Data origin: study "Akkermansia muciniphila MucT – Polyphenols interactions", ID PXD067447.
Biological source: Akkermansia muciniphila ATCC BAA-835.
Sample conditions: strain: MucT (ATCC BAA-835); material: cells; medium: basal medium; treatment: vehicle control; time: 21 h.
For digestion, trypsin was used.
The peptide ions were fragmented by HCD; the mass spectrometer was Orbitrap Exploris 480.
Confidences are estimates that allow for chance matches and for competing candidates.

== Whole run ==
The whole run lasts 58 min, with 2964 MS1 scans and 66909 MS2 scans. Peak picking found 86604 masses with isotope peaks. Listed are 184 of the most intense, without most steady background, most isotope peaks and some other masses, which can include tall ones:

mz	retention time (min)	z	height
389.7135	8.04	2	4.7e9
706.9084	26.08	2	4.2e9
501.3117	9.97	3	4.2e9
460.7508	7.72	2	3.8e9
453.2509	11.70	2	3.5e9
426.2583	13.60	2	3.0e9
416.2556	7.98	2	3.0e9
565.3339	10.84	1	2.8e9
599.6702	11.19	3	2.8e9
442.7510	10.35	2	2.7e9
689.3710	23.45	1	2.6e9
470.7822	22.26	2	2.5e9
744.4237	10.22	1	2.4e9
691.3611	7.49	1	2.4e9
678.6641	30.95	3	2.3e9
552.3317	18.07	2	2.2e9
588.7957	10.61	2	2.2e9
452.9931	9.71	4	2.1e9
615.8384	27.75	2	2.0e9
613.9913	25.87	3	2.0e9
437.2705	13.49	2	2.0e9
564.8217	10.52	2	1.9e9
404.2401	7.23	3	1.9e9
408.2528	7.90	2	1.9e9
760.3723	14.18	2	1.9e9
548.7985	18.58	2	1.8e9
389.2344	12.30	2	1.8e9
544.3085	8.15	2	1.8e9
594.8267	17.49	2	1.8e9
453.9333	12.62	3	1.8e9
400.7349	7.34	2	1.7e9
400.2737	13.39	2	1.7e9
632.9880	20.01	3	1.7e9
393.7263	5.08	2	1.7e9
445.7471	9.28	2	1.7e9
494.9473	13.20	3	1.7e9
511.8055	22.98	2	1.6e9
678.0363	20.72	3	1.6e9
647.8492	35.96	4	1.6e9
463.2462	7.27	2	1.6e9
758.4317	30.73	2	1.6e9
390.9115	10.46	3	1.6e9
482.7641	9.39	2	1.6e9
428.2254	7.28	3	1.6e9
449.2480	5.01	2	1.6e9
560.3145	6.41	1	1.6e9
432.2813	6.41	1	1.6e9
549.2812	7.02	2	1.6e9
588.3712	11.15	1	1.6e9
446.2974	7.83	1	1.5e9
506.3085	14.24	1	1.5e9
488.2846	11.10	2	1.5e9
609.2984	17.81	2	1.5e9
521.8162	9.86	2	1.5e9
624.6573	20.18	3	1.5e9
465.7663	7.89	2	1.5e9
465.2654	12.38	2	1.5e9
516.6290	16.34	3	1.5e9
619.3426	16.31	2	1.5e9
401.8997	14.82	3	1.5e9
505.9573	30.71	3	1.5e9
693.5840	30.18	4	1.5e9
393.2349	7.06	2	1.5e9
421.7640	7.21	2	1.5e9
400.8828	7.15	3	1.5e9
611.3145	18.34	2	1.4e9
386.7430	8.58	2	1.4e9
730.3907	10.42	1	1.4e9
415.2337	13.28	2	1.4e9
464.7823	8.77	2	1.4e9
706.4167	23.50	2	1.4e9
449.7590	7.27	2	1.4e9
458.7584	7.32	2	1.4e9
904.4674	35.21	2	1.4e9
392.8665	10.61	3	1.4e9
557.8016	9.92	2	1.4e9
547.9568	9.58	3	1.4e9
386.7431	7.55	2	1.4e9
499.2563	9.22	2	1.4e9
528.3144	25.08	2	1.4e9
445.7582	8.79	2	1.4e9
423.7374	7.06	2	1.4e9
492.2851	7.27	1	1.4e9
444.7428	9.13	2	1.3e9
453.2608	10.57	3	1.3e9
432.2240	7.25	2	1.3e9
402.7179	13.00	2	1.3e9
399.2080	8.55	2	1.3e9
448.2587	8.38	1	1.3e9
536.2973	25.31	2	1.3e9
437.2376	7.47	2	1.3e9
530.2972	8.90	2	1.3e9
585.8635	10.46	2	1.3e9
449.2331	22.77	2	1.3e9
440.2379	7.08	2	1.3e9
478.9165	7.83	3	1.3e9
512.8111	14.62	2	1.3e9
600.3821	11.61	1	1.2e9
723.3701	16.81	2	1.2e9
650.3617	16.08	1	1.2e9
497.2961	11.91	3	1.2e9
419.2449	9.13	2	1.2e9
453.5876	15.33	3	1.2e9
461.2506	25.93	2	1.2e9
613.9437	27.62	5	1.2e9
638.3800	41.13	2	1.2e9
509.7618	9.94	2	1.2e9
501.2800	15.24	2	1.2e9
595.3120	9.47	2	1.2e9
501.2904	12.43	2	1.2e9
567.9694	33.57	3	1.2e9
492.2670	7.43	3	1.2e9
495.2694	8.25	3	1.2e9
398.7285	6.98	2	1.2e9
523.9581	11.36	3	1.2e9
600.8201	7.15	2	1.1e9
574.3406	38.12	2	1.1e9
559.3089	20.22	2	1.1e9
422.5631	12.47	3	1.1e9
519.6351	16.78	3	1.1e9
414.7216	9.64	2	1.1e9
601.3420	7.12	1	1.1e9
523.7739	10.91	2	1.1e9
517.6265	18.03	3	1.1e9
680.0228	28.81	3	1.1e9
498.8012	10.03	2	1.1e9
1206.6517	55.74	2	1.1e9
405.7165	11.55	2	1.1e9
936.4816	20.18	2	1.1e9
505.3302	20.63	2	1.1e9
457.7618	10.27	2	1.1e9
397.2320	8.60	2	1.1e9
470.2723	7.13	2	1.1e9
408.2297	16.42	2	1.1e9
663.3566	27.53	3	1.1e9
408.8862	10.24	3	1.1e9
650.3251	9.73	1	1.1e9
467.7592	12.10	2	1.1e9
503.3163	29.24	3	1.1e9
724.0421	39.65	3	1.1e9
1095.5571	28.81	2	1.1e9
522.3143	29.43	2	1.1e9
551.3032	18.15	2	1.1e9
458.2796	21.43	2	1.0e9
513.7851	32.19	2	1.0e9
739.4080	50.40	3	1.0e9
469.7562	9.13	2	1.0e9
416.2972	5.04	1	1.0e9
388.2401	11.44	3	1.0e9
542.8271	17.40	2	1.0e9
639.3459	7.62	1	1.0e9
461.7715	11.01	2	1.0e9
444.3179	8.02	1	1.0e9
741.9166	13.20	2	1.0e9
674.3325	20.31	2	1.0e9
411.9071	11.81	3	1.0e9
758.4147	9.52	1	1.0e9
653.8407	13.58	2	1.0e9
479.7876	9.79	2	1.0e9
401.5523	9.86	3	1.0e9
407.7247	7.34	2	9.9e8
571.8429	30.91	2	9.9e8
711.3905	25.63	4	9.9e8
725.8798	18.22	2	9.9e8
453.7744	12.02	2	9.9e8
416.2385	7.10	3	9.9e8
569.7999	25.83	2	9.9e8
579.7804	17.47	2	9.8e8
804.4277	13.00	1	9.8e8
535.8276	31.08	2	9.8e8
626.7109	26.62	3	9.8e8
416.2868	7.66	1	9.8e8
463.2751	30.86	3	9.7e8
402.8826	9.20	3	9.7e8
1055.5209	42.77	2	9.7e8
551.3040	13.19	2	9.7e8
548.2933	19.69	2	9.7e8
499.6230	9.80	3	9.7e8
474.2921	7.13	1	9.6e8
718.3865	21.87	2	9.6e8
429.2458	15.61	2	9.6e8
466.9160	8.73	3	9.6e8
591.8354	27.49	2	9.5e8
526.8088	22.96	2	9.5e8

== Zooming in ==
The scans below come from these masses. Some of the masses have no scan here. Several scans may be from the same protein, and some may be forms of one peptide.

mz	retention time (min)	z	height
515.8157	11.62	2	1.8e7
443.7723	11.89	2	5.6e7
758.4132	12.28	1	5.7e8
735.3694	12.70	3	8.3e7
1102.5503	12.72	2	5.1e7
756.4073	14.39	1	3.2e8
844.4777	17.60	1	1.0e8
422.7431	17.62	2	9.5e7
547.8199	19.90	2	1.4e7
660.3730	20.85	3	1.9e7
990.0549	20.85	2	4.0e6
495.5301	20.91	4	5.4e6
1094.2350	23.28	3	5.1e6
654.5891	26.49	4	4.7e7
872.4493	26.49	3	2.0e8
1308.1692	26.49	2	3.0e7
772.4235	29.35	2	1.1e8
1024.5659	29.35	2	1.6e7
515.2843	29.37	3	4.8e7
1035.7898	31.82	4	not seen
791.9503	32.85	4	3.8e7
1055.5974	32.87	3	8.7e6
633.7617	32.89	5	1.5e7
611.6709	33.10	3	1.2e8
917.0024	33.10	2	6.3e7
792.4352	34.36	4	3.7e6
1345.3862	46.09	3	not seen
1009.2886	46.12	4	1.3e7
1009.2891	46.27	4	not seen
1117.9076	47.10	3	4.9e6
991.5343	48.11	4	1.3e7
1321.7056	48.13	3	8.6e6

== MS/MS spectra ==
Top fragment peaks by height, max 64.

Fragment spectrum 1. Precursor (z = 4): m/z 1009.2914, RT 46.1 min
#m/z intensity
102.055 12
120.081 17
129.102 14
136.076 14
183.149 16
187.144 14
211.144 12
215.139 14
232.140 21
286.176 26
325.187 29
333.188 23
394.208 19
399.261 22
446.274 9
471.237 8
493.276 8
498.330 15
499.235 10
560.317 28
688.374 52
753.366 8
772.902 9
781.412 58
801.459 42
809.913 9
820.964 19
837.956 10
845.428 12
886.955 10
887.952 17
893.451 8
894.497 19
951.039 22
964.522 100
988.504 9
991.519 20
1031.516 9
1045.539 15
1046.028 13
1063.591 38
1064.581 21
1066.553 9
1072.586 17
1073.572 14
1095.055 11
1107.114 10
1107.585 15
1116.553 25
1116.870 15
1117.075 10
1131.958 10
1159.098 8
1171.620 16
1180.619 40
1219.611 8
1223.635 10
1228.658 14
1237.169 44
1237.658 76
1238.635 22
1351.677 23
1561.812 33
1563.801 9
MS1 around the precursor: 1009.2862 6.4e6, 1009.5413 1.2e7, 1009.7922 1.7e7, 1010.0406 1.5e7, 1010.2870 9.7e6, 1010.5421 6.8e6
Ion assignments: {"imm E": 102.055, "imm F": 120.081, "imm Y": 136.076, "internal LP-CO": 183.149, "a2": 187.144, "internal LP": 211.144, "b2": 215.139, "y2": 232.140, "b3": 286.176, "internal PLN": 325.187, "y3": 333.188, "b4": 399.261, "y4": 446.274, "b5": 498.330, "internal PLNC(pam)": 499.235, "y5": 560.317, "y6": 688.374, "y13-NH3^2": 772.902, "y13^2": 781.412, "y7": 801.459, "b16^2": 820.964, "y14^2": 837.956, "b17^2": 894.497, "b18^2": 951.039, "y8": 964.522, "y9": 1063.591, "b20^2": 1072.586, "b21-NH3^2": 1107.585, "b22-H2O^2": 1171.620, "b22^2": 1180.619, "b23-NH3^2": 1228.658, "b23^2": 1237.169, "y11": 1351.677, "y13": 1561.812}
Sequence: TLALVGKNSKGELTLDFINESELPLNC(pam)VYIQNLTGR
Chance of being right: 75%

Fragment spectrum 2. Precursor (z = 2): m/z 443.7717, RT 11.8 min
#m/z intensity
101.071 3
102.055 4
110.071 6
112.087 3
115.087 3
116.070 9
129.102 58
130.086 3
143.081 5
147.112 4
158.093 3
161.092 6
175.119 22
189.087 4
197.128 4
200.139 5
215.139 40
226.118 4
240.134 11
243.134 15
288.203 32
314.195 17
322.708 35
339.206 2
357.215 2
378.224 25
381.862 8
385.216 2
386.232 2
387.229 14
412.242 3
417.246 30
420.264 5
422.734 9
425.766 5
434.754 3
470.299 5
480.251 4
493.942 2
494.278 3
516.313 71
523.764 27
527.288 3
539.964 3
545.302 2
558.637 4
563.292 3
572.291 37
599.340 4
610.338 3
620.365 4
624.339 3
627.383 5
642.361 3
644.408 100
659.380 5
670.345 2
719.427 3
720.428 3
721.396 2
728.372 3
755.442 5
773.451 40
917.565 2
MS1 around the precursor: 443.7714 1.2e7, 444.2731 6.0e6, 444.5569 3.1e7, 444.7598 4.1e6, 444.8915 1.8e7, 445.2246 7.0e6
Ion assignments: {"imm E": 102.055, "imm R-NH3": 112.087, "y1-NH3": 158.093, "y1": 175.119, "a2": 215.139, "b2": 243.134, "y2": 288.203, "y5-NH3^2": 314.195, "y5^2": 322.708, "internal EKV": 357.215, "y6-H2O^2": 378.224, "y6^2": 387.229, "y3": 417.246, "b4": 470.299, "y4": 516.313, "b5": 599.340, "y5-NH3": 627.383, "y5": 644.408, "y6-H2O": 755.442, "y6": 773.451}
Sequence: LEKVEIR
Chance of being right: 99%

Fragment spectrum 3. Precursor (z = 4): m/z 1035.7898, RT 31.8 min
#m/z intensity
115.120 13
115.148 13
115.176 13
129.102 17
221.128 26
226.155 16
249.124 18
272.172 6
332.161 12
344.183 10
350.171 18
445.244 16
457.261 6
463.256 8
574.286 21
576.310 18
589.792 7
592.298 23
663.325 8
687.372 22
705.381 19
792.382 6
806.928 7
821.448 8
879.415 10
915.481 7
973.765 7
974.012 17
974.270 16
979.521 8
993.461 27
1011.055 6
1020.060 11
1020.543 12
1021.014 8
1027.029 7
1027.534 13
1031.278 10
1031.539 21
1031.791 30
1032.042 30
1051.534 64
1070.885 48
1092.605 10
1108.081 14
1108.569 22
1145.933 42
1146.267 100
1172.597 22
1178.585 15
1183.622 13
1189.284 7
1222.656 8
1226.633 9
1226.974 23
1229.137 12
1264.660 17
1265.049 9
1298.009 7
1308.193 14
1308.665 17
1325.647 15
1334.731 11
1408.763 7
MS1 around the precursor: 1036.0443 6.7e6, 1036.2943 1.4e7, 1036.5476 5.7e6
Ion assignments: {"a2": 221.128, "internal PK": 226.155, "b2": 249.124, "b3-H2O": 332.161, "internal TLE": 344.183, "b3": 350.171, "b4-H2O": 445.244, "b8-NH3^2": 457.261, "b4": 463.256, "b5-H2O": 574.286, "y5": 576.310, "y11^2": 589.792, "b5": 592.298, "y12^2": 663.325, "b6-H2O": 687.372, "b6": 705.381, "y7": 792.382, "b15^2": 806.928, "y8": 879.415, "y36^4": 973.765, "y36^4 M+1": 974.012, "y36^4 M+2": 974.270, "y9": 993.461, "b19-H2O^2": 1011.055, "b19^2": 1020.060, "prec-H2O^4": 1031.278, "prec-NH3^4": 1031.539, "prec-NH3^4 M+1": 1031.791, "prec-NH3^4 M+2": 1032.042, "y19^2": 1051.534, "y30^3": 1070.885, "y20^2": 1108.081, "y32^3": 1145.933, "y32^3 M+1": 1146.267, "y21^2": 1172.597, "y11": 1178.585, "y33^3": 1183.622, "y34^3": 1226.633, "y34^3 M+1": 1226.974, "y22^2": 1229.137, "y23^2": 1264.660, "y36^3": 1298.009, "y24^2": 1308.193, "y12": 1325.647}
Sequence: TFTLELPKPPSGEKSAIELPSKSTYIFGKNSTDSNISR
Chance of being right: 90%

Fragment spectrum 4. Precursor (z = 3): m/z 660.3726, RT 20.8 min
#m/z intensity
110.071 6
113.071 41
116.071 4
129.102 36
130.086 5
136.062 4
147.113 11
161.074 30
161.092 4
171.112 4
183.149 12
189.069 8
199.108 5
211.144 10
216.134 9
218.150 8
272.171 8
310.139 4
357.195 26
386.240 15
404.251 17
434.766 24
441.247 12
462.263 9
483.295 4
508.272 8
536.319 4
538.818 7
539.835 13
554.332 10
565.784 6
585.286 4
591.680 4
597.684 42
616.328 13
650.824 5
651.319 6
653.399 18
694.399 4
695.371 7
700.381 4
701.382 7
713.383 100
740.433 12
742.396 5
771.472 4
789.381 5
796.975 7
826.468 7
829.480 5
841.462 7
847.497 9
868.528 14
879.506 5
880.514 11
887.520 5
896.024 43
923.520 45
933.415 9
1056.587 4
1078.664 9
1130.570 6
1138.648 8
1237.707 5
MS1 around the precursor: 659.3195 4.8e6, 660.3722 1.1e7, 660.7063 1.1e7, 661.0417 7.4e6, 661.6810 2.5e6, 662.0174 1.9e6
Ion assignments: {"y1-H2O": 129.102, "y1-NH3": 130.086, "y1": 147.113, "a2": 161.074, "internal LG": 171.112, "internal PL-CO": 183.149, "b2": 189.069, "internal PT": 199.108, "internal PL": 211.144, "y2-H2O": 216.134, "internal PPD": 310.139, "y7^2": 357.195, "y4-H2O": 386.240, "y4": 404.251, "internal PTNK": 441.247, "y9^2": 462.263, "internal PTNKL": 554.332, "y17^3": 597.684, "y6": 616.328, "internal PTNKLV": 653.399, "y7-H2O": 695.371, "y7": 713.383, "b7": 742.396, "y15^2": 796.975, "y8": 826.468, "b8": 841.462, "y16^2": 847.497, "y17^2": 896.024, "y9": 923.520, "b10": 1056.587, "y11": 1138.648, "y12": 1237.707}
Sequence: GMPTNKLVSKPLPPDLGSK
Chance of being right: 99%

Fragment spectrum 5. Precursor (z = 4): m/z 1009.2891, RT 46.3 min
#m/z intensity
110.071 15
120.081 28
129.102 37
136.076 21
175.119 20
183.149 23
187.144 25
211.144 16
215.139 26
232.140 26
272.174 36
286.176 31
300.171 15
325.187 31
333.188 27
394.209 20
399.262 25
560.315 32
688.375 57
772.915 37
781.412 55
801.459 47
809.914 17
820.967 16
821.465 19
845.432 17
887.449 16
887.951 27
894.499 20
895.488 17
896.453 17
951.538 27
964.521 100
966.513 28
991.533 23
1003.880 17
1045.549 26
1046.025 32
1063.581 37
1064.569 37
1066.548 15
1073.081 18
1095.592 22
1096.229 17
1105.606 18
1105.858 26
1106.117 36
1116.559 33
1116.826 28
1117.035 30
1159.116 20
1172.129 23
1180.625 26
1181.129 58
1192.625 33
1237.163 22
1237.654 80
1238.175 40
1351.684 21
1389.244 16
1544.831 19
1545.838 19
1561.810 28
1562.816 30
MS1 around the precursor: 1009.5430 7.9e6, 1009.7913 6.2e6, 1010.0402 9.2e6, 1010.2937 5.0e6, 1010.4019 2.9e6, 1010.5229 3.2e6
Ion assignments: {"imm F": 120.081, "imm Y": 136.076, "y1": 175.119, "internal LP-CO": 183.149, "a2": 187.144, "internal LP": 211.144, "b2": 215.139, "y2": 232.140, "b3": 286.176, "internal PLN": 325.187, "y3": 333.188, "b4": 399.262, "y5": 560.315, "y6": 688.375, "y13^2": 781.412, "y7": 801.459, "b16^2": 820.967, "b16^2 M+1": 821.465, "b17^2": 894.499, "y8": 964.521, "y9": 1063.581, "b22^2": 1180.625, "b22^2 M+1": 1181.129, "b23^2": 1237.163, "y11": 1351.684, "y13": 1561.810, "y13 M+1": 1562.816}
Sequence: TLALVGKNSKGELTLDFINESELPLNC(pam)VYIQNLTGR
Chance of being right: 40%

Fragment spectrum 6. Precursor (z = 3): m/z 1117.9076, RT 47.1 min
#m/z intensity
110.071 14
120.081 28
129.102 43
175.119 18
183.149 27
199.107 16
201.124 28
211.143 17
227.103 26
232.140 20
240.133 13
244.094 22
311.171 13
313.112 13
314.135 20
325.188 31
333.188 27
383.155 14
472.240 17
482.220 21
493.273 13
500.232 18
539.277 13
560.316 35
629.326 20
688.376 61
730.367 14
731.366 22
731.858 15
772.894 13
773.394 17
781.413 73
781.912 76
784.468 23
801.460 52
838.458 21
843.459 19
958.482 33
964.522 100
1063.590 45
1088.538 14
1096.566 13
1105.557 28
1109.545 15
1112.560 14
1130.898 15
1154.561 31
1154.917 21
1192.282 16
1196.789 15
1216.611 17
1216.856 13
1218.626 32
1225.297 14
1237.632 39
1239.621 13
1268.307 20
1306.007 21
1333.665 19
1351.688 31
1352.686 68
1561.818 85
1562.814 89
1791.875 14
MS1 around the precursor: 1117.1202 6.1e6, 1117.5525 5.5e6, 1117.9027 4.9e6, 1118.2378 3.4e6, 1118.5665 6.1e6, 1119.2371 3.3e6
Ion assignments: {"imm F": 120.081, "y1": 175.119, "internal LP-CO": 183.149, "internal LP": 211.143, "y2": 232.140, "internal NE": 244.094, "internal PLN": 325.188, "y3": 333.188, "y5": 560.316, "b6": 629.326, "y6": 688.376, "b7": 730.367, "b13^2": 731.366, "y13-NH3^2": 772.894, "y13-NH3^2 M+1": 773.394, "y13^2": 781.413, "y13^2 M+1": 781.912, "y7": 801.460, "b8": 843.459, "b9": 958.482, "y8": 964.522, "y9": 1063.590, "b10-NH3": 1088.538, "b10": 1105.557, "b11": 1218.626, "y10": 1237.632, "y11-H2O": 1333.665, "y11": 1351.688, "y13": 1561.818, "y13 M+1": 1562.814}
Sequence: NSKGELTLDFINESELPLNC(pam)VYIQNLTGR
Chance of being right: 75%

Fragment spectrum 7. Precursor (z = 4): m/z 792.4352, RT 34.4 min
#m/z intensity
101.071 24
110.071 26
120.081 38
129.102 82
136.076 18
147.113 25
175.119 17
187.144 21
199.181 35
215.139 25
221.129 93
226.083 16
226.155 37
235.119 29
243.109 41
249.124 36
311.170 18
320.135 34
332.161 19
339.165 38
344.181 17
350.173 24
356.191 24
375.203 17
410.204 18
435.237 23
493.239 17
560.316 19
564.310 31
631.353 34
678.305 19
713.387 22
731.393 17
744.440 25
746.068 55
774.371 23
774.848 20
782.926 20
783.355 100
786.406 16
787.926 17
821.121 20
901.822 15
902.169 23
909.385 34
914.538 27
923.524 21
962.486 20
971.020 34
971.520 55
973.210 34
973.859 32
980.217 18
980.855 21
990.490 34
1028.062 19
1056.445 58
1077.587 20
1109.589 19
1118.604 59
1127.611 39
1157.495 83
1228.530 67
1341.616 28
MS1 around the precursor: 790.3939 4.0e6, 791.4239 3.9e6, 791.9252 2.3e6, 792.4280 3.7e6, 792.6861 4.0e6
Ion assignments: {"imm F": 120.081, "y1-H2O": 129.102, "imm Y": 136.076, "y1": 147.113, "a2": 221.129, "b2": 249.124, "b3-H2O": 332.161, "internal PPSG": 339.165, "internal TLE": 344.181, "b3": 350.173, "y6-NH3^2": 356.191, "y10^2": 564.310, "y21^3": 746.068, "prec-NH3^4": 787.926, "y23^3": 821.121, "y25^3": 901.822, "y27^3": 973.210, "y10-H2O": 1109.589, "y21^2": 1118.604, "y10": 1127.611}
Sequence: TFTLELPKPPSGEKSAIELPSKSTYIFGK with an M+1 precursor
Chance of being right: 90%

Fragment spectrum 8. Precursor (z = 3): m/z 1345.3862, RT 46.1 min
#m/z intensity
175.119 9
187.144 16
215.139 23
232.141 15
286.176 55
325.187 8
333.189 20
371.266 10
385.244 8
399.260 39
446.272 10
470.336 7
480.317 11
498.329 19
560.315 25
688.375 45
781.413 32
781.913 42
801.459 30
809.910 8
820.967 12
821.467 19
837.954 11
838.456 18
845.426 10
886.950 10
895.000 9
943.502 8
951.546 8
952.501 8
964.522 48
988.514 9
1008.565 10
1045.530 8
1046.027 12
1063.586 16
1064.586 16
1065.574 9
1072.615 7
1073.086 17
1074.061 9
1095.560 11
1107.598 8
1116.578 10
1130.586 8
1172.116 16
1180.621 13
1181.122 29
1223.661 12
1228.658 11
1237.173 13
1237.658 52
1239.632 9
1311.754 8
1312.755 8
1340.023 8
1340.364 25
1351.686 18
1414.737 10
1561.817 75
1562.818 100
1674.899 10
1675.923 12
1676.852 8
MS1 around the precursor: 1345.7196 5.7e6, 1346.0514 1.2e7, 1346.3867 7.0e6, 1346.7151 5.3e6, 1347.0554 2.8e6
Ion assignments: {"y1": 175.119, "a2": 187.144, "b2": 215.139, "y2": 232.141, "b3": 286.176, "internal PLN": 325.187, "y3": 333.189, "a4": 371.266, "b4": 399.260, "y4": 446.272, "a5": 470.336, "b5-H2O": 480.317, "b5": 498.329, "y5": 560.315, "y6": 688.375, "y13^2": 781.413, "y13^2 M+1": 781.913, "y7": 801.459, "b16^2": 820.967, "b16^2 M+1": 821.467, "y14^2": 837.954, "y14^2 M+1": 838.456, "y8": 964.522, "y9": 1063.586, "y9 M+1": 1064.586, "b22-NH3^2": 1172.116, "b22^2": 1180.621, "b22^2 M+1": 1181.122, "b23-NH3^2": 1228.658, "b23^2": 1237.173, "b13": 1311.754, "b13 M+1": 1312.755, "y11": 1351.686, "y13": 1561.817, "y13 M+1": 1562.818, "y14": 1674.899}
Sequence: TLALVGKNSKGELTLDFINESELPLNC(pam)VYIQNLTGR
Chance of being right: 75%

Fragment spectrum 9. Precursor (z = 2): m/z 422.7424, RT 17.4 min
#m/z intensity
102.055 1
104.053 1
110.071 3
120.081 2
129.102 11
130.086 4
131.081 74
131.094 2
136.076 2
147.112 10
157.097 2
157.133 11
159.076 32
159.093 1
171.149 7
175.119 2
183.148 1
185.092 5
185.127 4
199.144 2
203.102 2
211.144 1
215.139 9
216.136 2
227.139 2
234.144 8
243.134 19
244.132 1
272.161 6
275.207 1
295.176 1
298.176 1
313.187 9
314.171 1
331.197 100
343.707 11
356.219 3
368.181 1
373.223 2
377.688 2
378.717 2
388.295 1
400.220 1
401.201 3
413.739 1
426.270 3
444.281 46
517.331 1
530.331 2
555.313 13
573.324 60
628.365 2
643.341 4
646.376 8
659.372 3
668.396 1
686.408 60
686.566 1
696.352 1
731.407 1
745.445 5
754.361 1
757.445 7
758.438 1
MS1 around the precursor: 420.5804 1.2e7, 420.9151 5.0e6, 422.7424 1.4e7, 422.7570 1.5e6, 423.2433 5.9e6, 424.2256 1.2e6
Ion assignments: {"imm E": 102.055, "y1-H2O": 129.102, "y1-NH3": 130.086, "a2": 131.081, "y1": 147.112, "internal PS-CO": 157.097, "internal AI-CO": 157.133, "b2": 159.076, "internal LP-CO": 183.148, "internal PS": 185.092, "internal AI": 185.127, "internal LP": 211.144, "internal IE-CO": 215.139, "y2-H2O": 216.136, "y2": 234.144, "internal IE": 243.134, "b3": 272.161, "internal LPS": 298.176, "y3-H2O": 313.187, "y3-NH3": 314.171, "y3": 331.197, "y6^2": 343.707, "internal IEL": 356.219, "b4": 401.201, "prec-H2O^2": 413.739, "y4-H2O": 426.270, "y4": 444.281, "y5-H2O": 555.313, "y5": 573.324, "y6-H2O": 668.396, "y6": 686.408, "y7": 757.445}
Sequence: SAIELPSK
Chance of being right: 99%

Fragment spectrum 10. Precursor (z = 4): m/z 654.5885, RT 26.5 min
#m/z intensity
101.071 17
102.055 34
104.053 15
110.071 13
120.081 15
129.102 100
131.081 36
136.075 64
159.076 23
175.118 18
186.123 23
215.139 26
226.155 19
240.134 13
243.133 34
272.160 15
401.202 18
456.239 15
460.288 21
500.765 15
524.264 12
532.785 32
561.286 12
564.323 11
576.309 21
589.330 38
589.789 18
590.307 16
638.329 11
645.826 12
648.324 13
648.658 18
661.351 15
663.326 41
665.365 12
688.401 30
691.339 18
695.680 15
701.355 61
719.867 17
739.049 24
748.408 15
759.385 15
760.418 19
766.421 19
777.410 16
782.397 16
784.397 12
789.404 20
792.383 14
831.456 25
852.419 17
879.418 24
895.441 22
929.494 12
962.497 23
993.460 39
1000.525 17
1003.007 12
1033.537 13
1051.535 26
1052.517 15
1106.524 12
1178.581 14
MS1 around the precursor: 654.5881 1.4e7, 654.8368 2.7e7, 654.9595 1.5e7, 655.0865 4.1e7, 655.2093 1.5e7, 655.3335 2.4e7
Relative to scan 3, this peptide measures about 1524.81 Da lighter. Recurring here: scan 3's y5, y7, y8, y9, y11, y11^2, y12^2 and y19^2.
Ion assignments: {"imm E": 102.055, "imm F": 120.081, "a2": 131.081, "imm Y": 136.075, "b2": 159.076, "y1": 175.118, "b3": 272.160, "b4": 401.202, "y10^2": 561.286, "y5": 576.309, "y11^2": 589.789, "y12^2": 663.326, "y6": 691.339, "y19^3": 701.355, "y13^2": 719.867, "y20^3": 739.049, "y7": 792.383, "y8": 879.418, "y16^2": 895.441, "y9": 993.460, "y18^2": 1003.007, "y19^2": 1051.535, "y11": 1178.581}
Sequence: SAIELPSKSTYIFGKNSTDSNISR
Chance of being right: 99%
Probably mixed in: NRPSPLTYAMAVDVDGKK (3+), giving y6 661.351, y7 760.418, b7 766.421, y8 831.456, y9 962.497, b9 1000.525, y10 1033.537

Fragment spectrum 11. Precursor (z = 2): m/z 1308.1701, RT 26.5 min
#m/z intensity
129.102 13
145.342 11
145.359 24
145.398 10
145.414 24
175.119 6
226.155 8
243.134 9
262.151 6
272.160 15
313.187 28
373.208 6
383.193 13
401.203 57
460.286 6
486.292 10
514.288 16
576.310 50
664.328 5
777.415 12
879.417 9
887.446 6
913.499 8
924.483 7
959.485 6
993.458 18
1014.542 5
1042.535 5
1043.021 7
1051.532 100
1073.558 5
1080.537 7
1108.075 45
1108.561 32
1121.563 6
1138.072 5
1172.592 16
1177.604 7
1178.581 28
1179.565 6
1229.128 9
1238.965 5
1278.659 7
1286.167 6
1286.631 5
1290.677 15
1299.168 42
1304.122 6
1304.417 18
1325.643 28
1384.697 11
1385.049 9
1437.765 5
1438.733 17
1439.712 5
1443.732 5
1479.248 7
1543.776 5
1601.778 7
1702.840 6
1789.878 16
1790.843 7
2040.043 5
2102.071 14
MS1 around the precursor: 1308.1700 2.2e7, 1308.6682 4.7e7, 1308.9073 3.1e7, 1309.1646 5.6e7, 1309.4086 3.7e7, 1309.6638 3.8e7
Same neutral mass as scan 10, at another charge and at about the same time. The peaks in common include that scan's b3, b4, y1, y5, y8, y9, y11 and y19^2.
Ion assignments: {"y1": 175.119, "internal IE": 243.134, "y2": 262.151, "b3": 272.160, "internal PSK": 313.187, "a4": 373.208, "b4-H2O": 383.193, "b4": 401.203, "a5": 486.292, "b5": 514.288, "y5": 576.310, "internal PSKSTY": 664.328, "y8": 879.417, "b9": 913.499, "y17^2": 959.485, "y9": 993.458, "b10": 1014.542, "y19-H2O^2": 1042.535, "y19-NH3^2": 1043.021, "y19^2": 1051.532, "y20^2": 1108.075, "y10": 1121.563, "y21^2": 1172.592, "b11": 1177.604, "y11": 1178.581, "y22^2": 1229.128, "b12": 1290.677, "prec-H2O^2": 1299.168, "y12": 1325.643, "b13": 1437.765, "y13": 1438.733, "y14": 1601.778, "y15": 1702.840, "y16": 1789.878, "b19": 2040.043, "y19": 2102.071}
Sequence: SAIELPSKSTYIFGKNSTDSNISR
Chance of being right: 99%

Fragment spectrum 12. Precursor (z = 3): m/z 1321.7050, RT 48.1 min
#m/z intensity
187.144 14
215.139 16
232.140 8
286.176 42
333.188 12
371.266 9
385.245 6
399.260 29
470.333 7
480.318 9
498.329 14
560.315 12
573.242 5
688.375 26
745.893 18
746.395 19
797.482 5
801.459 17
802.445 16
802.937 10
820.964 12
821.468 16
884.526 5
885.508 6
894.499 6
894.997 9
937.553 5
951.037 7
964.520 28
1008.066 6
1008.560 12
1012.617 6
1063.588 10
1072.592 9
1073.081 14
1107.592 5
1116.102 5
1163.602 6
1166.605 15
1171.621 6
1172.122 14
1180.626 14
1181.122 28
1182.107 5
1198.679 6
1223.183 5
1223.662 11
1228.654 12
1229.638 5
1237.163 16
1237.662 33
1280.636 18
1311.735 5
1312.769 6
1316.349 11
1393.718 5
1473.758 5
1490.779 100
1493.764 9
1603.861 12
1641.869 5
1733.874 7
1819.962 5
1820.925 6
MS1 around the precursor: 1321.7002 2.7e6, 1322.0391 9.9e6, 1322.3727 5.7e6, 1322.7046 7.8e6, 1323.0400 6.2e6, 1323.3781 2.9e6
Ion assignments: {"a2": 187.144, "b2": 215.139, "y2": 232.140, "b3": 286.176, "y3": 333.188, "a4": 371.266, "b4": 399.260, "a5": 470.333, "b5-H2O": 480.318, "b5": 498.329, "y5": 560.315, "y6": 688.375, "y13^2": 745.893, "y13^2 M+1": 746.395, "b8": 797.482, "y7": 801.459, "b16^2": 820.964, "b16^2 M+1": 821.468, "b9": 884.526, "b17^2": 894.499, "b17^2 M+1": 894.997, "b18^2": 951.037, "y8": 964.520, "b19^2": 1008.066, "b19^2 M+1": 1008.560, "b10": 1012.617, "y9": 1063.588, "b20^2": 1072.592, "b21-NH3^2": 1107.592, "b21^2": 1116.102, "y10": 1166.605, "b22-H2O^2": 1171.621, "b22-H2O^2 M+1": 1172.122, "b22^2": 1180.626, "b22^2 M+1": 1181.122, "b12": 1198.679, "b23-NH3^2": 1228.654, "b23^2": 1237.163, "b23^2 M+1": 1237.662, "y11": 1280.636, "y12": 1393.718, "y13-NH3": 1473.758, "y13": 1490.779, "y14": 1603.861}
Sequence: TLALVGKNSKGELTLDFINESELPLNCVYIQNLTGR
Chance of being right: 99%

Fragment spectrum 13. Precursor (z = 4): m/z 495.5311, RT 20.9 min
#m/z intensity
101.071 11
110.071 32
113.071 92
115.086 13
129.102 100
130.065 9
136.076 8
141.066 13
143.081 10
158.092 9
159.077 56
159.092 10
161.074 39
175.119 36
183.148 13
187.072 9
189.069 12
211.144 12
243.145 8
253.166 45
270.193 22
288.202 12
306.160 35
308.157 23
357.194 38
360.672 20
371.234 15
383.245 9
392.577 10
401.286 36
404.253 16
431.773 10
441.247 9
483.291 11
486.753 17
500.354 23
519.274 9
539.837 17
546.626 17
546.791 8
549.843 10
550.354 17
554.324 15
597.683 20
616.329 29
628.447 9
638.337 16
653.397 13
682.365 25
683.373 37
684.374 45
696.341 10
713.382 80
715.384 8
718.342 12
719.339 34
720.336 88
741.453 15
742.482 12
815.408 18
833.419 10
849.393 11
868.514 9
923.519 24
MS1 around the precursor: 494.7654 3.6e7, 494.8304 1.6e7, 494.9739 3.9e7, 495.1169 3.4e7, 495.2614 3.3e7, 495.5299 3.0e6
Same neutral mass as scan 4, at another charge and at about the same time. The peaks in common include scan 4's b2, y4, y6, y7, y7^2, y9 and y17^3.
Ion assignments: {"y1-H2O": 129.102, "a2": 161.074, "b2": 189.069, "y7^2": 357.194, "y4": 404.253, "y5": 519.274, "y17^3": 597.683, "y6": 616.329, "y7": 713.382, "y9": 923.519}
Sequence: GMPTNKLVSKPLPPDLGSK
Chance of being right: 90%

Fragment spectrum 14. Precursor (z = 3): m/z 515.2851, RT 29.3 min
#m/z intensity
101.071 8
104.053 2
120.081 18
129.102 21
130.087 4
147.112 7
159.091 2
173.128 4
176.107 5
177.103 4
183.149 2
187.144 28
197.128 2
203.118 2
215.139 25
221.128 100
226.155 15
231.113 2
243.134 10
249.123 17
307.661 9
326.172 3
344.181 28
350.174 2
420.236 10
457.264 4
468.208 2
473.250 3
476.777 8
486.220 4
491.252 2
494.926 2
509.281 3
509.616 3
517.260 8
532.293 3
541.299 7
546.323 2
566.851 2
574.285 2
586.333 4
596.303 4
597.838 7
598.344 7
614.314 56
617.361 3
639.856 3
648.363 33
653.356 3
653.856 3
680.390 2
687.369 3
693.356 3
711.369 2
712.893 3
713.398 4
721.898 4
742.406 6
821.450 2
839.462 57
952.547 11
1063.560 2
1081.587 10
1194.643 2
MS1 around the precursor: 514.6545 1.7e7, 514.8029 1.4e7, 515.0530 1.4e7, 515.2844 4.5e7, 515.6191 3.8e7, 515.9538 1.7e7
Ion assignments: {"imm F": 120.081, "y1-H2O": 129.102, "y1-NH3": 130.087, "y1": 147.112, "internal TL-CO": 187.144, "internal TL-H2O": 197.128, "internal TL": 215.139, "a2": 221.128, "internal PK": 226.155, "b2-H2O": 231.113, "internal LE": 243.134, "b2": 249.123, "y6^2": 307.661, "internal TLE-H2O": 326.172, "internal TLE": 344.181, "b3": 350.174, "y8^2": 420.236, "internal TLEL": 457.264, "internal PPSGE": 468.208, "y9^2": 476.777, "internal FTLE": 491.252, "prec-H2O^3": 509.281, "prec-H2O^3 M+1": 509.616, "y5": 517.260, "y10-H2O^2": 532.293, "y10^2": 541.299, "b5-H2O": 574.285, "y6-H2O": 596.303, "y11^2": 597.838, "y11^2 M+1": 598.344, "y6": 614.314, "y12-NH3^2": 639.856, "y12^2": 648.363, "b6-H2O": 687.369, "y13-H2O^2": 712.893, "y13-H2O^2 M+1": 713.398, "y13^2": 721.898, "y7": 742.406, "y8-H2O": 821.450, "y8": 839.462, "y9": 952.547, "y10": 1081.587, "b11-NH3": 1194.643}
Sequence: TFTLELPKPPSGEK
Chance of being right: 99%

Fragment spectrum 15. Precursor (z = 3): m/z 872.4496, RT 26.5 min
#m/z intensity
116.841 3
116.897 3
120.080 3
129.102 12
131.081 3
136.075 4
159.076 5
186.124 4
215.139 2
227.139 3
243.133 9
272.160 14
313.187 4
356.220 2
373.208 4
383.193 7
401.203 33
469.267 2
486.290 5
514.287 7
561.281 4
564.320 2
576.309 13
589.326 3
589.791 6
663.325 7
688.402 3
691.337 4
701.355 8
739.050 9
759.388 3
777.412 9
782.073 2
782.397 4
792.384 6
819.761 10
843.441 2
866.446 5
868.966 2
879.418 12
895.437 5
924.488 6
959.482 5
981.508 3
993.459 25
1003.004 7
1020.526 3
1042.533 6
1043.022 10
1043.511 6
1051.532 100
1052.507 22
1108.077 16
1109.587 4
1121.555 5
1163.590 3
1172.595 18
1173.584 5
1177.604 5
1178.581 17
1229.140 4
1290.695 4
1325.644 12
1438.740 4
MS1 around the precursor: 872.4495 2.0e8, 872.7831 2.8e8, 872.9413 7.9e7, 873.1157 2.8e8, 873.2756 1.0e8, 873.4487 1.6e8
Same neutral mass as scan 11, at another charge and at about the same time. The peaks in common include scan 11's y11, y12, y13, y17^2, y19^2, y20^2, y21^2 and y22^2.
Ion assignments: {"imm F": 120.080, "a2": 131.081, "imm Y": 136.075, "b2": 159.076, "internal GK": 186.124, "internal IE-CO": 215.139, "internal IE": 243.133, "b3": 272.160, "internal PSK": 313.187, "internal IEL": 356.220, "a4": 373.208, "b4-H2O": 383.193, "b4": 401.203, "a5": 486.290, "b5": 514.287, "y10^2": 561.281, "y5": 576.309, "y11^2": 589.791, "y12^2": 663.325, "y6": 691.337, "y7": 792.384, "y22^3": 819.761, "y23^3": 843.441, "prec-H2O^3": 866.446, "b16^2": 868.966, "y8": 879.418, "y16^2": 895.437, "y17^2": 959.482, "y9": 993.459, "y18^2": 1003.004, "b19^2": 1020.526, "y19-H2O^2": 1042.533, "y19-NH3^2": 1043.022, "y19^2": 1051.532, "y20^2": 1108.077, "y10": 1121.555, "y21-H2O^2": 1163.590, "y21^2": 1172.595, "b11": 1177.604, "y11": 1178.581, "y22^2": 1229.140, "b12": 1290.695, "y12": 1325.644, "y13": 1438.740}
Sequence: SAIELPSKSTYIFGKNSTDSNISR
Chance of being right: 99%

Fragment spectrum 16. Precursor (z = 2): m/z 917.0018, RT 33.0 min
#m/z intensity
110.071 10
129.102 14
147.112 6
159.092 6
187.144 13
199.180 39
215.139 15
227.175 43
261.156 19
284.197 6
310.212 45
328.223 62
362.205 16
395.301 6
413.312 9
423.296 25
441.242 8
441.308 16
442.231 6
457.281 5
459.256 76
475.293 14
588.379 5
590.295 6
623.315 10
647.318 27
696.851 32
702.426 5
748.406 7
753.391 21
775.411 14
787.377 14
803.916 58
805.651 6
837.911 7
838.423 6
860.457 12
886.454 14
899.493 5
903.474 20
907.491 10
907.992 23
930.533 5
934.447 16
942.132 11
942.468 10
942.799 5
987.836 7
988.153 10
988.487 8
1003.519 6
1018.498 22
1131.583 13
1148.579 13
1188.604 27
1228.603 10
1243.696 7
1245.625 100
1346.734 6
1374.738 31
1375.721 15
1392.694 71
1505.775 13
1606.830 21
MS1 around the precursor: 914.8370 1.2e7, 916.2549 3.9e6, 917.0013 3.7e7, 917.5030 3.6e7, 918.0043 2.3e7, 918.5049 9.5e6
Ion assignments: {"y1-H2O": 129.102, "y1": 147.112, "internal IT-CO": 187.144, "a2": 199.180, "internal IT": 215.139, "b2": 227.175, "y2": 261.156, "b3-H2O": 310.212, "b3": 328.223, "y3": 362.205, "a4": 413.312, "b4-H2O": 423.296, "y4-H2O": 441.242, "b4": 441.308, "y4-NH3": 442.231, "y4": 459.256, "internal ITLF": 475.293, "b5": 588.379, "y5": 590.295, "y12^2": 623.315, "y6": 647.318, "y13^2": 696.851, "b7": 702.426, "y14^2": 753.391, "y7": 775.411, "y15^2": 803.916, "y16^2": 860.457, "y8-NH3": 886.454, "y8": 903.474, "prec-H2O^2": 907.992, "b9": 930.533, "y9": 1018.498, "y10": 1131.583, "y11": 1188.604, "y12-NH3": 1228.603, "b12": 1243.696, "y12": 1245.625, "b13": 1374.738, "y13": 1392.694, "y14": 1505.775, "y15": 1606.830}
Sequence: IITLFGGLDQKGMPTNK
Chance of being right: 99%

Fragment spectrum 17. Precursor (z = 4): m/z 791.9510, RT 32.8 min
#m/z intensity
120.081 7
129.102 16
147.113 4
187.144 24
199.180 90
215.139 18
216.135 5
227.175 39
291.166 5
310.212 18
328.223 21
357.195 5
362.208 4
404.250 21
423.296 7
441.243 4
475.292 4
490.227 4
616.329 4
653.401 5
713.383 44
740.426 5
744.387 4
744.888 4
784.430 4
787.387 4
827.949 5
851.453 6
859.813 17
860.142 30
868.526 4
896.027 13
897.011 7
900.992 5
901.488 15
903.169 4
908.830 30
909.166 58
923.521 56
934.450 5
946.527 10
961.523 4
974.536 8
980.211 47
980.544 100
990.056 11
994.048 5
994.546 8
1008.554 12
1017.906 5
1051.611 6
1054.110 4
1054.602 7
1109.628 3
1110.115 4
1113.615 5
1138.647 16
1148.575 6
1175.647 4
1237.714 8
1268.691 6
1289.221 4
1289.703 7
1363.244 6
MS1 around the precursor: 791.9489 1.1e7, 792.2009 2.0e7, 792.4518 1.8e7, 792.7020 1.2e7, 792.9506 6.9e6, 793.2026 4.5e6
Compared with scan 4, this peptide measures about 1185.68 Da heavier. The peaks in common include that scan's y4, y6, y7, y7^2, y9, y11, y12 and y17^2.
Ion assignments: {"imm F": 120.081, "y1-H2O": 129.102, "y1": 147.113, "internal IT-CO": 187.144, "a2": 199.180, "internal IT": 215.139, "y2-H2O": 216.135, "b2": 227.175, "y3": 291.166, "b3-H2O": 310.212, "b3": 328.223, "y7^2": 357.195, "internal TLF": 362.208, "y4": 404.250, "b4-H2O": 423.296, "internal PTNK": 441.243, "internal ITLF": 475.292, "y6": 616.329, "internal PTNKLV": 653.401, "y7": 713.383, "y25^3": 859.813, "y25^3 M+1": 860.142, "y17^2": 896.027, "y26^3": 908.830, "y26^3 M+1": 909.166, "y9": 923.521, "y27^3": 946.527, "y28^3": 980.211, "y28^3 M+1": 980.544, "y19^2": 990.056, "y29^3": 1017.906, "y10": 1051.611, "y20^2": 1054.110, "y21-NH3^2": 1109.628, "y11": 1138.647, "y22^2": 1175.647, "y12": 1237.714, "y25^2": 1289.221}
Sequence: IITLFGGLDQKGMPTNKLVSKPLPPDLGSK
Chance of being right: 99%

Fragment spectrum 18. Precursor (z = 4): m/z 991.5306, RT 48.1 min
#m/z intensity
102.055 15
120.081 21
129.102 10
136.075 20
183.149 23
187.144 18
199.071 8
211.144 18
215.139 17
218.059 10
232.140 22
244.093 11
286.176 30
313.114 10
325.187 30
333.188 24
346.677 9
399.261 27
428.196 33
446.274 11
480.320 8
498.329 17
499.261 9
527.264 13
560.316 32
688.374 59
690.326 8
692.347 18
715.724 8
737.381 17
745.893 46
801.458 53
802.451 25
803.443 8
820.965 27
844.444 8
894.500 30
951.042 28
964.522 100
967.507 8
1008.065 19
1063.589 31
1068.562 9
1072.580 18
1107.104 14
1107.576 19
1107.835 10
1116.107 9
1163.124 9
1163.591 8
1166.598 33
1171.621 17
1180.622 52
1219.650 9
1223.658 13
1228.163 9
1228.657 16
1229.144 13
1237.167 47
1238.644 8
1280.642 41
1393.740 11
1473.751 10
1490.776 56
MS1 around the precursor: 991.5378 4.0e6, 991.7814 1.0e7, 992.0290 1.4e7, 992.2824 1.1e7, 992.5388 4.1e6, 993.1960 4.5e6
Same neutral mass as scan 12, at another charge and at about the same time. Shared peaks include scan 12's y6, y7, y8, y9, y10, y11, y13 and y13^2.
Ion assignments: {"imm E": 102.055, "imm F": 120.081, "imm Y": 136.075, "internal LP-CO": 183.149, "a2": 187.144, "internal LP": 211.144, "b2": 215.139, "internal NC": 218.059, "y2": 232.140, "internal NE": 244.093, "b3": 286.176, "internal PLN": 325.187, "y3": 333.188, "b4": 399.261, "internal PLNC": 428.196, "y4": 446.274, "b5-H2O": 480.320, "b5": 498.329, "internal PLNCV": 527.264, "y5": 560.316, "y6": 688.374, "internal PLNCVY": 690.326, "y13-NH3^2": 737.381, "y13^2": 745.893, "y7": 801.458, "b16^2": 820.965, "b17^2": 894.500, "b18^2": 951.042, "y8": 964.522, "b27^3": 967.507, "b19^2": 1008.065, "y9": 1063.589, "b20^2": 1072.580, "b21-H2O^2": 1107.104, "b21^2": 1116.107, "y10": 1166.598, "b22-H2O^2": 1171.621, "b22^2": 1180.622, "b23-H2O^2": 1228.163, "b23-NH3^2": 1228.657, "b23^2": 1237.167, "y11": 1280.642, "y13-NH3": 1473.751, "y13": 1490.776}
Sequence: TLALVGKNSKGELTLDFINESELPLNCVYIQNLTGR
Chance of being right: 99%

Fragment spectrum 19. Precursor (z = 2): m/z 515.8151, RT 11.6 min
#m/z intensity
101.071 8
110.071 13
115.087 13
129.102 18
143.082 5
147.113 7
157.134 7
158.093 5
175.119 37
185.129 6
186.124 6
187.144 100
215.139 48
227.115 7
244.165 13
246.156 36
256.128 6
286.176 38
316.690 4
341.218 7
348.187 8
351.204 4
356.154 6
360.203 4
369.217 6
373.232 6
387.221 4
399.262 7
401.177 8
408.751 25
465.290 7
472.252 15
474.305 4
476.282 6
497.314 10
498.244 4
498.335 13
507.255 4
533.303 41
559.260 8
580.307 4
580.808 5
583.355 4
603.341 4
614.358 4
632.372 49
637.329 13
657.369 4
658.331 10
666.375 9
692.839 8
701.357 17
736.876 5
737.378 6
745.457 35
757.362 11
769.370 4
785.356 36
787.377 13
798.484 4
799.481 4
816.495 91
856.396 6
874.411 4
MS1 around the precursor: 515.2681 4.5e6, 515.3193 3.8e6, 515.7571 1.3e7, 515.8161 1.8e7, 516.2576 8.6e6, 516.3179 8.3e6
Against scan 12, this peptide measures about 2932.48 Da lighter. Shared peaks include scan 12's b2, b3 and b4.
Ion assignments: {"y1-H2O": 129.102, "y1": 147.113, "internal LA-CO": 157.134, "internal LA": 185.129, "internal GK": 186.124, "a2": 187.144, "b2": 215.139, "b3": 286.176, "y6^2": 316.690, "internal ALVG": 341.218, "y3": 348.187, "y7^2": 373.232, "b4": 399.262, "y8^2": 408.751, "y9^2": 465.290, "y4": 476.282, "y5": 533.303, "y6-H2O": 614.358, "y6": 632.372, "y7": 745.457, "y8-H2O": 798.484, "y8": 816.495}
Sequence: TLALVGKNSK
Chance of being right: 99%
Probably mixed in: SREWPEAR (2+), giving y1 175.119, y2 246.156, y4 472.252, b4 559.260, y5 658.331, b6 785.356, y6 787.377, b7 856.396

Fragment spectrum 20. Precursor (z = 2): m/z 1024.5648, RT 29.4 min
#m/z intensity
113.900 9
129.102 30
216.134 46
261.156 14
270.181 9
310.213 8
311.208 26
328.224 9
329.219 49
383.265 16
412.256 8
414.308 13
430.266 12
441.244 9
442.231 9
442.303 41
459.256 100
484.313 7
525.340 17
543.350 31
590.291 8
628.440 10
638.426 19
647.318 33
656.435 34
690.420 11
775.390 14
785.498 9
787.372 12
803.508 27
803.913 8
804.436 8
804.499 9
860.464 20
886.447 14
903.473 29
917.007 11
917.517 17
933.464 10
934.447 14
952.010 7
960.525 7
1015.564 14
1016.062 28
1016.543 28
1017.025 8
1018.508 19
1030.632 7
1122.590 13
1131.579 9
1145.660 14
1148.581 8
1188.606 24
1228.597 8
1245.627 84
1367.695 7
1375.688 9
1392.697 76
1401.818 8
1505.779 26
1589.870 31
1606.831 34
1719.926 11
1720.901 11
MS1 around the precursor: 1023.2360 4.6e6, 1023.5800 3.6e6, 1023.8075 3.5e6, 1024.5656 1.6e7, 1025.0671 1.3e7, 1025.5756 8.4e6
Against scan 16, the neutral mass is about 215.13 Da heavier. The peaks in common include scan 16's y10, y11, y12, y13, y14, y15, y15^2 and y16^2. Moved by the same mass: that scan's b2 to 442.303 (b4 here), b3 to 543.350 (b5 here), b4 to 656.435 (b6 here), b5 to 803.508 (b7 here), b9 to 1145.660 (b11 here).
Ion assignments: {"y1-H2O": 129.102, "b2": 216.134, "y2": 261.156, "internal IIT-H2O": 310.213, "b3-H2O": 311.208, "internal IIT": 328.224, "b3": 329.219, "a4": 414.308, "y4-H2O": 441.244, "y4-NH3": 442.231, "b4": 442.303, "y4": 459.256, "b5-H2O": 525.340, "b5": 543.350, "y5": 590.291, "a6": 628.440, "b6-H2O": 638.426, "y6": 647.318, "b6": 656.435, "b7-H2O": 785.498, "b7": 803.508, "y15^2": 803.913, "y16^2": 860.464, "y8-NH3": 886.447, "y8": 903.473, "y17^2": 917.007, "y17^2 M+1": 917.517, "prec-H2O^2": 1015.564, "prec-NH3^2": 1016.062, "y9": 1018.508, "b10": 1030.632, "y10": 1131.579, "b11": 1145.660, "y11": 1188.606, "y12-NH3": 1228.597, "y12": 1245.627, "y13": 1392.697, "b13": 1401.818, "y14": 1505.779, "b15": 1589.870, "y15": 1606.831, "y16": 1719.926}
Sequence: SKIITLFGGLDQKGMPTNK
Chance of being right: 99%

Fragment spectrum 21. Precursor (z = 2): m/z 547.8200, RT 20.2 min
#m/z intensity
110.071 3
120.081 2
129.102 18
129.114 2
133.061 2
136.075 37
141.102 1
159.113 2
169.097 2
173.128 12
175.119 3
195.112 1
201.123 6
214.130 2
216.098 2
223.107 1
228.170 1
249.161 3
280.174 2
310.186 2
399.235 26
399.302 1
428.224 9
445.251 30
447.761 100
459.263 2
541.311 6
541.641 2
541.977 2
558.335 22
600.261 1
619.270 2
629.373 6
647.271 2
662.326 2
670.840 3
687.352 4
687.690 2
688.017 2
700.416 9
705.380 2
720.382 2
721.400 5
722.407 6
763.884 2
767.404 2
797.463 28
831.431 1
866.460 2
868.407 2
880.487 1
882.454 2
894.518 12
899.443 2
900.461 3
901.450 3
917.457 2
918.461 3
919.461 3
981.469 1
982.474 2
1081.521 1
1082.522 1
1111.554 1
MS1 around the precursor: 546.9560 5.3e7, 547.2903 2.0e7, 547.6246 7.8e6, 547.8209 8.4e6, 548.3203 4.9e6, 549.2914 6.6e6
Ion assignments: {"imm R": 129.114, "internal PA-CO": 141.102, "internal PA": 169.097, "a2": 173.128, "y1": 175.119, "internal PP": 195.112, "b2": 201.123, "y8^2": 399.235, "y9^2": 447.761, "y4": 459.263, "y5-NH3": 541.311, "y5": 558.335, "y6": 629.373, "y7": 700.416, "y8": 797.463, "y9": 894.518}
Sequence: SLPPAAVNGIR
Chance of being right: 99%

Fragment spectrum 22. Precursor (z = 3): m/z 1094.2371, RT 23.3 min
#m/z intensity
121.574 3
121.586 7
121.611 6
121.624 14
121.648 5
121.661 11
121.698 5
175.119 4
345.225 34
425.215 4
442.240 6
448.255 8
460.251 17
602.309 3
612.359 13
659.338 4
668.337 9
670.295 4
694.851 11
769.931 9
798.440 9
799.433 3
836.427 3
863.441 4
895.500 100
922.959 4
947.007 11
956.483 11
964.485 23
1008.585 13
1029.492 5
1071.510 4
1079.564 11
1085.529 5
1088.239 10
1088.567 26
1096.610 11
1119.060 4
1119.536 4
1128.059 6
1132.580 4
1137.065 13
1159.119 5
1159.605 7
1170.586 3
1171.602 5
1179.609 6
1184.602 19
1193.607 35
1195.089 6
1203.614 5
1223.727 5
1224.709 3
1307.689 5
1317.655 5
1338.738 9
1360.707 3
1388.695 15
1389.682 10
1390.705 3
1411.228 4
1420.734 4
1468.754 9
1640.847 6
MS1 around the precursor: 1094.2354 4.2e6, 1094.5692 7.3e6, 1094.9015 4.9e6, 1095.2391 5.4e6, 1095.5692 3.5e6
Ion assignments: {"y1": 175.119, "y3": 345.225, "b4-NH3": 425.215, "b4": 442.240, "y9^2": 448.255, "y4": 460.251, "b12^2": 602.309, "y12^2": 612.359, "b13^2": 659.338, "b6": 668.337, "b14^2": 694.851, "y15^2": 769.931, "y8": 798.440, "b8": 836.427, "y9": 895.500, "y19^2": 947.007, "b9": 964.485, "y10": 1008.585, "b21^2": 1029.492, "prec-H2O^3": 1088.239, "prec-NH3^3": 1088.567, "b23-H2O^2": 1128.059, "b11": 1132.580, "b23^2": 1137.065, "y24^2": 1159.119, "b24-H2O^2": 1184.602, "b24^2": 1193.607, "b12": 1203.614, "b13": 1317.655, "y13": 1338.738, "a14": 1360.707, "b14": 1388.695, "b29^2": 1411.228, "b30^2": 1468.754, "prec^2": 1640.847}
Sequence: TPSRPEPAQPAANAPAADTVDKSLPPAAVN(deam)GIR
Chance of being right: 99%

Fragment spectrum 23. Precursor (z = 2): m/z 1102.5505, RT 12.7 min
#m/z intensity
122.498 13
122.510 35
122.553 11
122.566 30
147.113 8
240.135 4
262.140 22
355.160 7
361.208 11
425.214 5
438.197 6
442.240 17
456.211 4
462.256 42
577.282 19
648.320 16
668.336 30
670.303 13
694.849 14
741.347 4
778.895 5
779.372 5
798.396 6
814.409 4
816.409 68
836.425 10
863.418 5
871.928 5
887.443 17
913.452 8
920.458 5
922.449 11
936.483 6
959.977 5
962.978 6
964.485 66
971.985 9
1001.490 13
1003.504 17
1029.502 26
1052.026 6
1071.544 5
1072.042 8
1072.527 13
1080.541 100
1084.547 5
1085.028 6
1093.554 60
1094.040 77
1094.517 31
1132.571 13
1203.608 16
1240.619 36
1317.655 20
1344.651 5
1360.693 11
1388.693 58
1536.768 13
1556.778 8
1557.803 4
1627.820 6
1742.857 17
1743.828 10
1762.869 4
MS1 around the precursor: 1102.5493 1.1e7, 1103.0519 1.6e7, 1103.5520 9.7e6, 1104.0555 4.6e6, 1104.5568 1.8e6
Compared with scan 22, this peptide measures about 1076.60 Da lighter. The peaks in common include that scan's b8, b9, b11, b12, b13, b14, b14^2 and b21^2. Moved by the same mass: scan 22's y13 to 262.140 (y2 here).
Ion assignments: {"y1": 147.113, "internal PAA": 240.135, "y2": 262.140, "internal PAAD": 355.160, "y3": 361.208, "b4-NH3": 425.214, "b4": 442.240, "internal PAADT": 456.211, "y4": 462.256, "y5": 577.282, "y6": 648.320, "b6": 668.336, "b14^2": 694.849, "b16^2": 778.895, "y8-H2O": 798.396, "b17^2": 814.409, "y8": 816.409, "b8": 836.425, "b18-NH3^2": 863.418, "b18^2": 871.928, "y9": 887.443, "b19-H2O^2": 913.452, "b19^2": 922.449, "y19^2": 959.977, "b20-H2O^2": 962.978, "b9": 964.485, "b20^2": 971.985, "y10": 1001.490, "y20^2": 1003.504, "b21^2": 1029.502, "y21^2": 1052.026, "y11": 1072.527, "prec-H2O^2": 1093.554, "prec-NH3^2": 1094.040, "b11": 1132.571, "b12": 1203.608, "y13": 1240.619, "b13": 1317.655, "a14": 1360.693, "b14": 1388.693, "y16": 1536.768, "b16": 1556.778, "b17": 1627.820, "b18": 1742.857, "y18": 1762.869}
Sequence: TPSRPEPAQPAANAPAADTVDK
Chance of being right: 99%

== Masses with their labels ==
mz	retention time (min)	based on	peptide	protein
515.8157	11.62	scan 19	TLALVGKNSK	Uncharacterized protein (B2ULX4)
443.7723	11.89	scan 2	LEKVEIR	Uncharacterized protein (B2ULX4)
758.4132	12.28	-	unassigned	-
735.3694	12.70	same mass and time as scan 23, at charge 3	TPSRPEPAQPAANAPAADTVDK	Uncharacterized protein (B2ULX4)
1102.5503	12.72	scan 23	TPSRPEPAQPAANAPAADTVDK	Uncharacterized protein (B2ULX4)
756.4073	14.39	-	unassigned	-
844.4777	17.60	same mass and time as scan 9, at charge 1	SAIELPSK	Uncharacterized protein (B2ULX4)
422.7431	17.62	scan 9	SAIELPSK	Uncharacterized protein (B2ULX4)
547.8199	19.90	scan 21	SLPPAAVNGIR	Uncharacterized protein (B2ULX4)
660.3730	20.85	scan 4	GMPTNKLVSKPLPPDLGSK	Uncharacterized protein (B2ULX4)
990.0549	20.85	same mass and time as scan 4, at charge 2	GMPTNKLVSKPLPPDLGSK	Uncharacterized protein (B2ULX4)
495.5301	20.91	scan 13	GMPTNKLVSKPLPPDLGSK	Uncharacterized protein (B2ULX4)
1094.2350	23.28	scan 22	TPSRPEPAQPAANAPAADTVDKSLPPAAVN(deam)GIR	Uncharacterized protein (B2ULX4)
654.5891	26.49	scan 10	SAIELPSKSTYIFGKNSTDSNISR	Uncharacterized protein (B2ULX4)
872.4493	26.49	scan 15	SAIELPSKSTYIFGKNSTDSNISR	Uncharacterized protein (B2ULX4)
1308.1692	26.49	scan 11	SAIELPSKSTYIFGKNSTDSNISR	Uncharacterized protein (B2ULX4)
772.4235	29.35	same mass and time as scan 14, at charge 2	TFTLELPKPPSGEK	Uncharacterized protein (B2ULX4)
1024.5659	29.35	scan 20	SKIITLFGGLDQKGMPTNK	Uncharacterized protein (B2ULX4)
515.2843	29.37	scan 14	TFTLELPKPPSGEK	Uncharacterized protein (B2ULX4)
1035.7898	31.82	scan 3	TFTLELPKPPSGEKSAIELPSKSTYIFGKNSTDSNISR	Uncharacterized protein (B2ULX4)
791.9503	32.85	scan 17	IITLFGGLDQKGMPTNKLVSKPLPPDLGSK	Uncharacterized protein (B2ULX4)
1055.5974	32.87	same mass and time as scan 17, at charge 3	IITLFGGLDQKGMPTNKLVSKPLPPDLGSK	Uncharacterized protein (B2ULX4)
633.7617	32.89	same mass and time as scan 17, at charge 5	IITLFGGLDQKGMPTNKLVSKPLPPDLGSK	Uncharacterized protein (B2ULX4)
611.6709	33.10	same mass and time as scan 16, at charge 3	IITLFGGLDQKGMPTNK	Uncharacterized protein (B2ULX4)
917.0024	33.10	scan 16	IITLFGGLDQKGMPTNK	Uncharacterized protein (B2ULX4)
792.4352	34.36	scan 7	TFTLELPKPPSGEKSAIELPSKSTYIFGK with an M+1 precursor	Uncharacterized protein (B2ULX4)
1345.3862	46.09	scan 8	TLALVGKNSKGELTLDFINESELPLNC(pam)VYIQNLTGR (uncertain)	Uncharacterized protein (B2ULX4), if the peptide is right
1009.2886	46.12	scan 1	TLALVGKNSKGELTLDFINESELPLNC(pam)VYIQNLTGR (uncertain)	Uncharacterized protein (B2ULX4), if the peptide is right
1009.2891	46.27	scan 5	TLALVGKNSKGELTLDFINESELPLNC(pam)VYIQNLTGR (only a guess)	Uncharacterized protein (B2ULX4), if the peptide is right
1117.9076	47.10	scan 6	NSKGELTLDFINESELPLNC(pam)VYIQNLTGR (uncertain)	Uncharacterized protein (B2ULX4), if the peptide is right
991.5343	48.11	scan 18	TLALVGKNSKGELTLDFINESELPLNCVYIQNLTGR	Uncharacterized protein (B2ULX4)
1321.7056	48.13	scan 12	TLALVGKNSKGELTLDFINESELPLNCVYIQNLTGR	Uncharacterized protein (B2ULX4)

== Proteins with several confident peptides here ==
- Scans 2, 3, 4, 7, 9, 10, 11, 12, 13, 14, 15, 16, 17, 18, 19, 20, 21, 22 and 23: 15 peptides of Uncharacterized protein (Amuc_0174, B2ULX4). These scans cover residues 40-72, 94-100 and 113-218 of its 285 residues. Scans 1, 5, 6 and 8 may belong here too.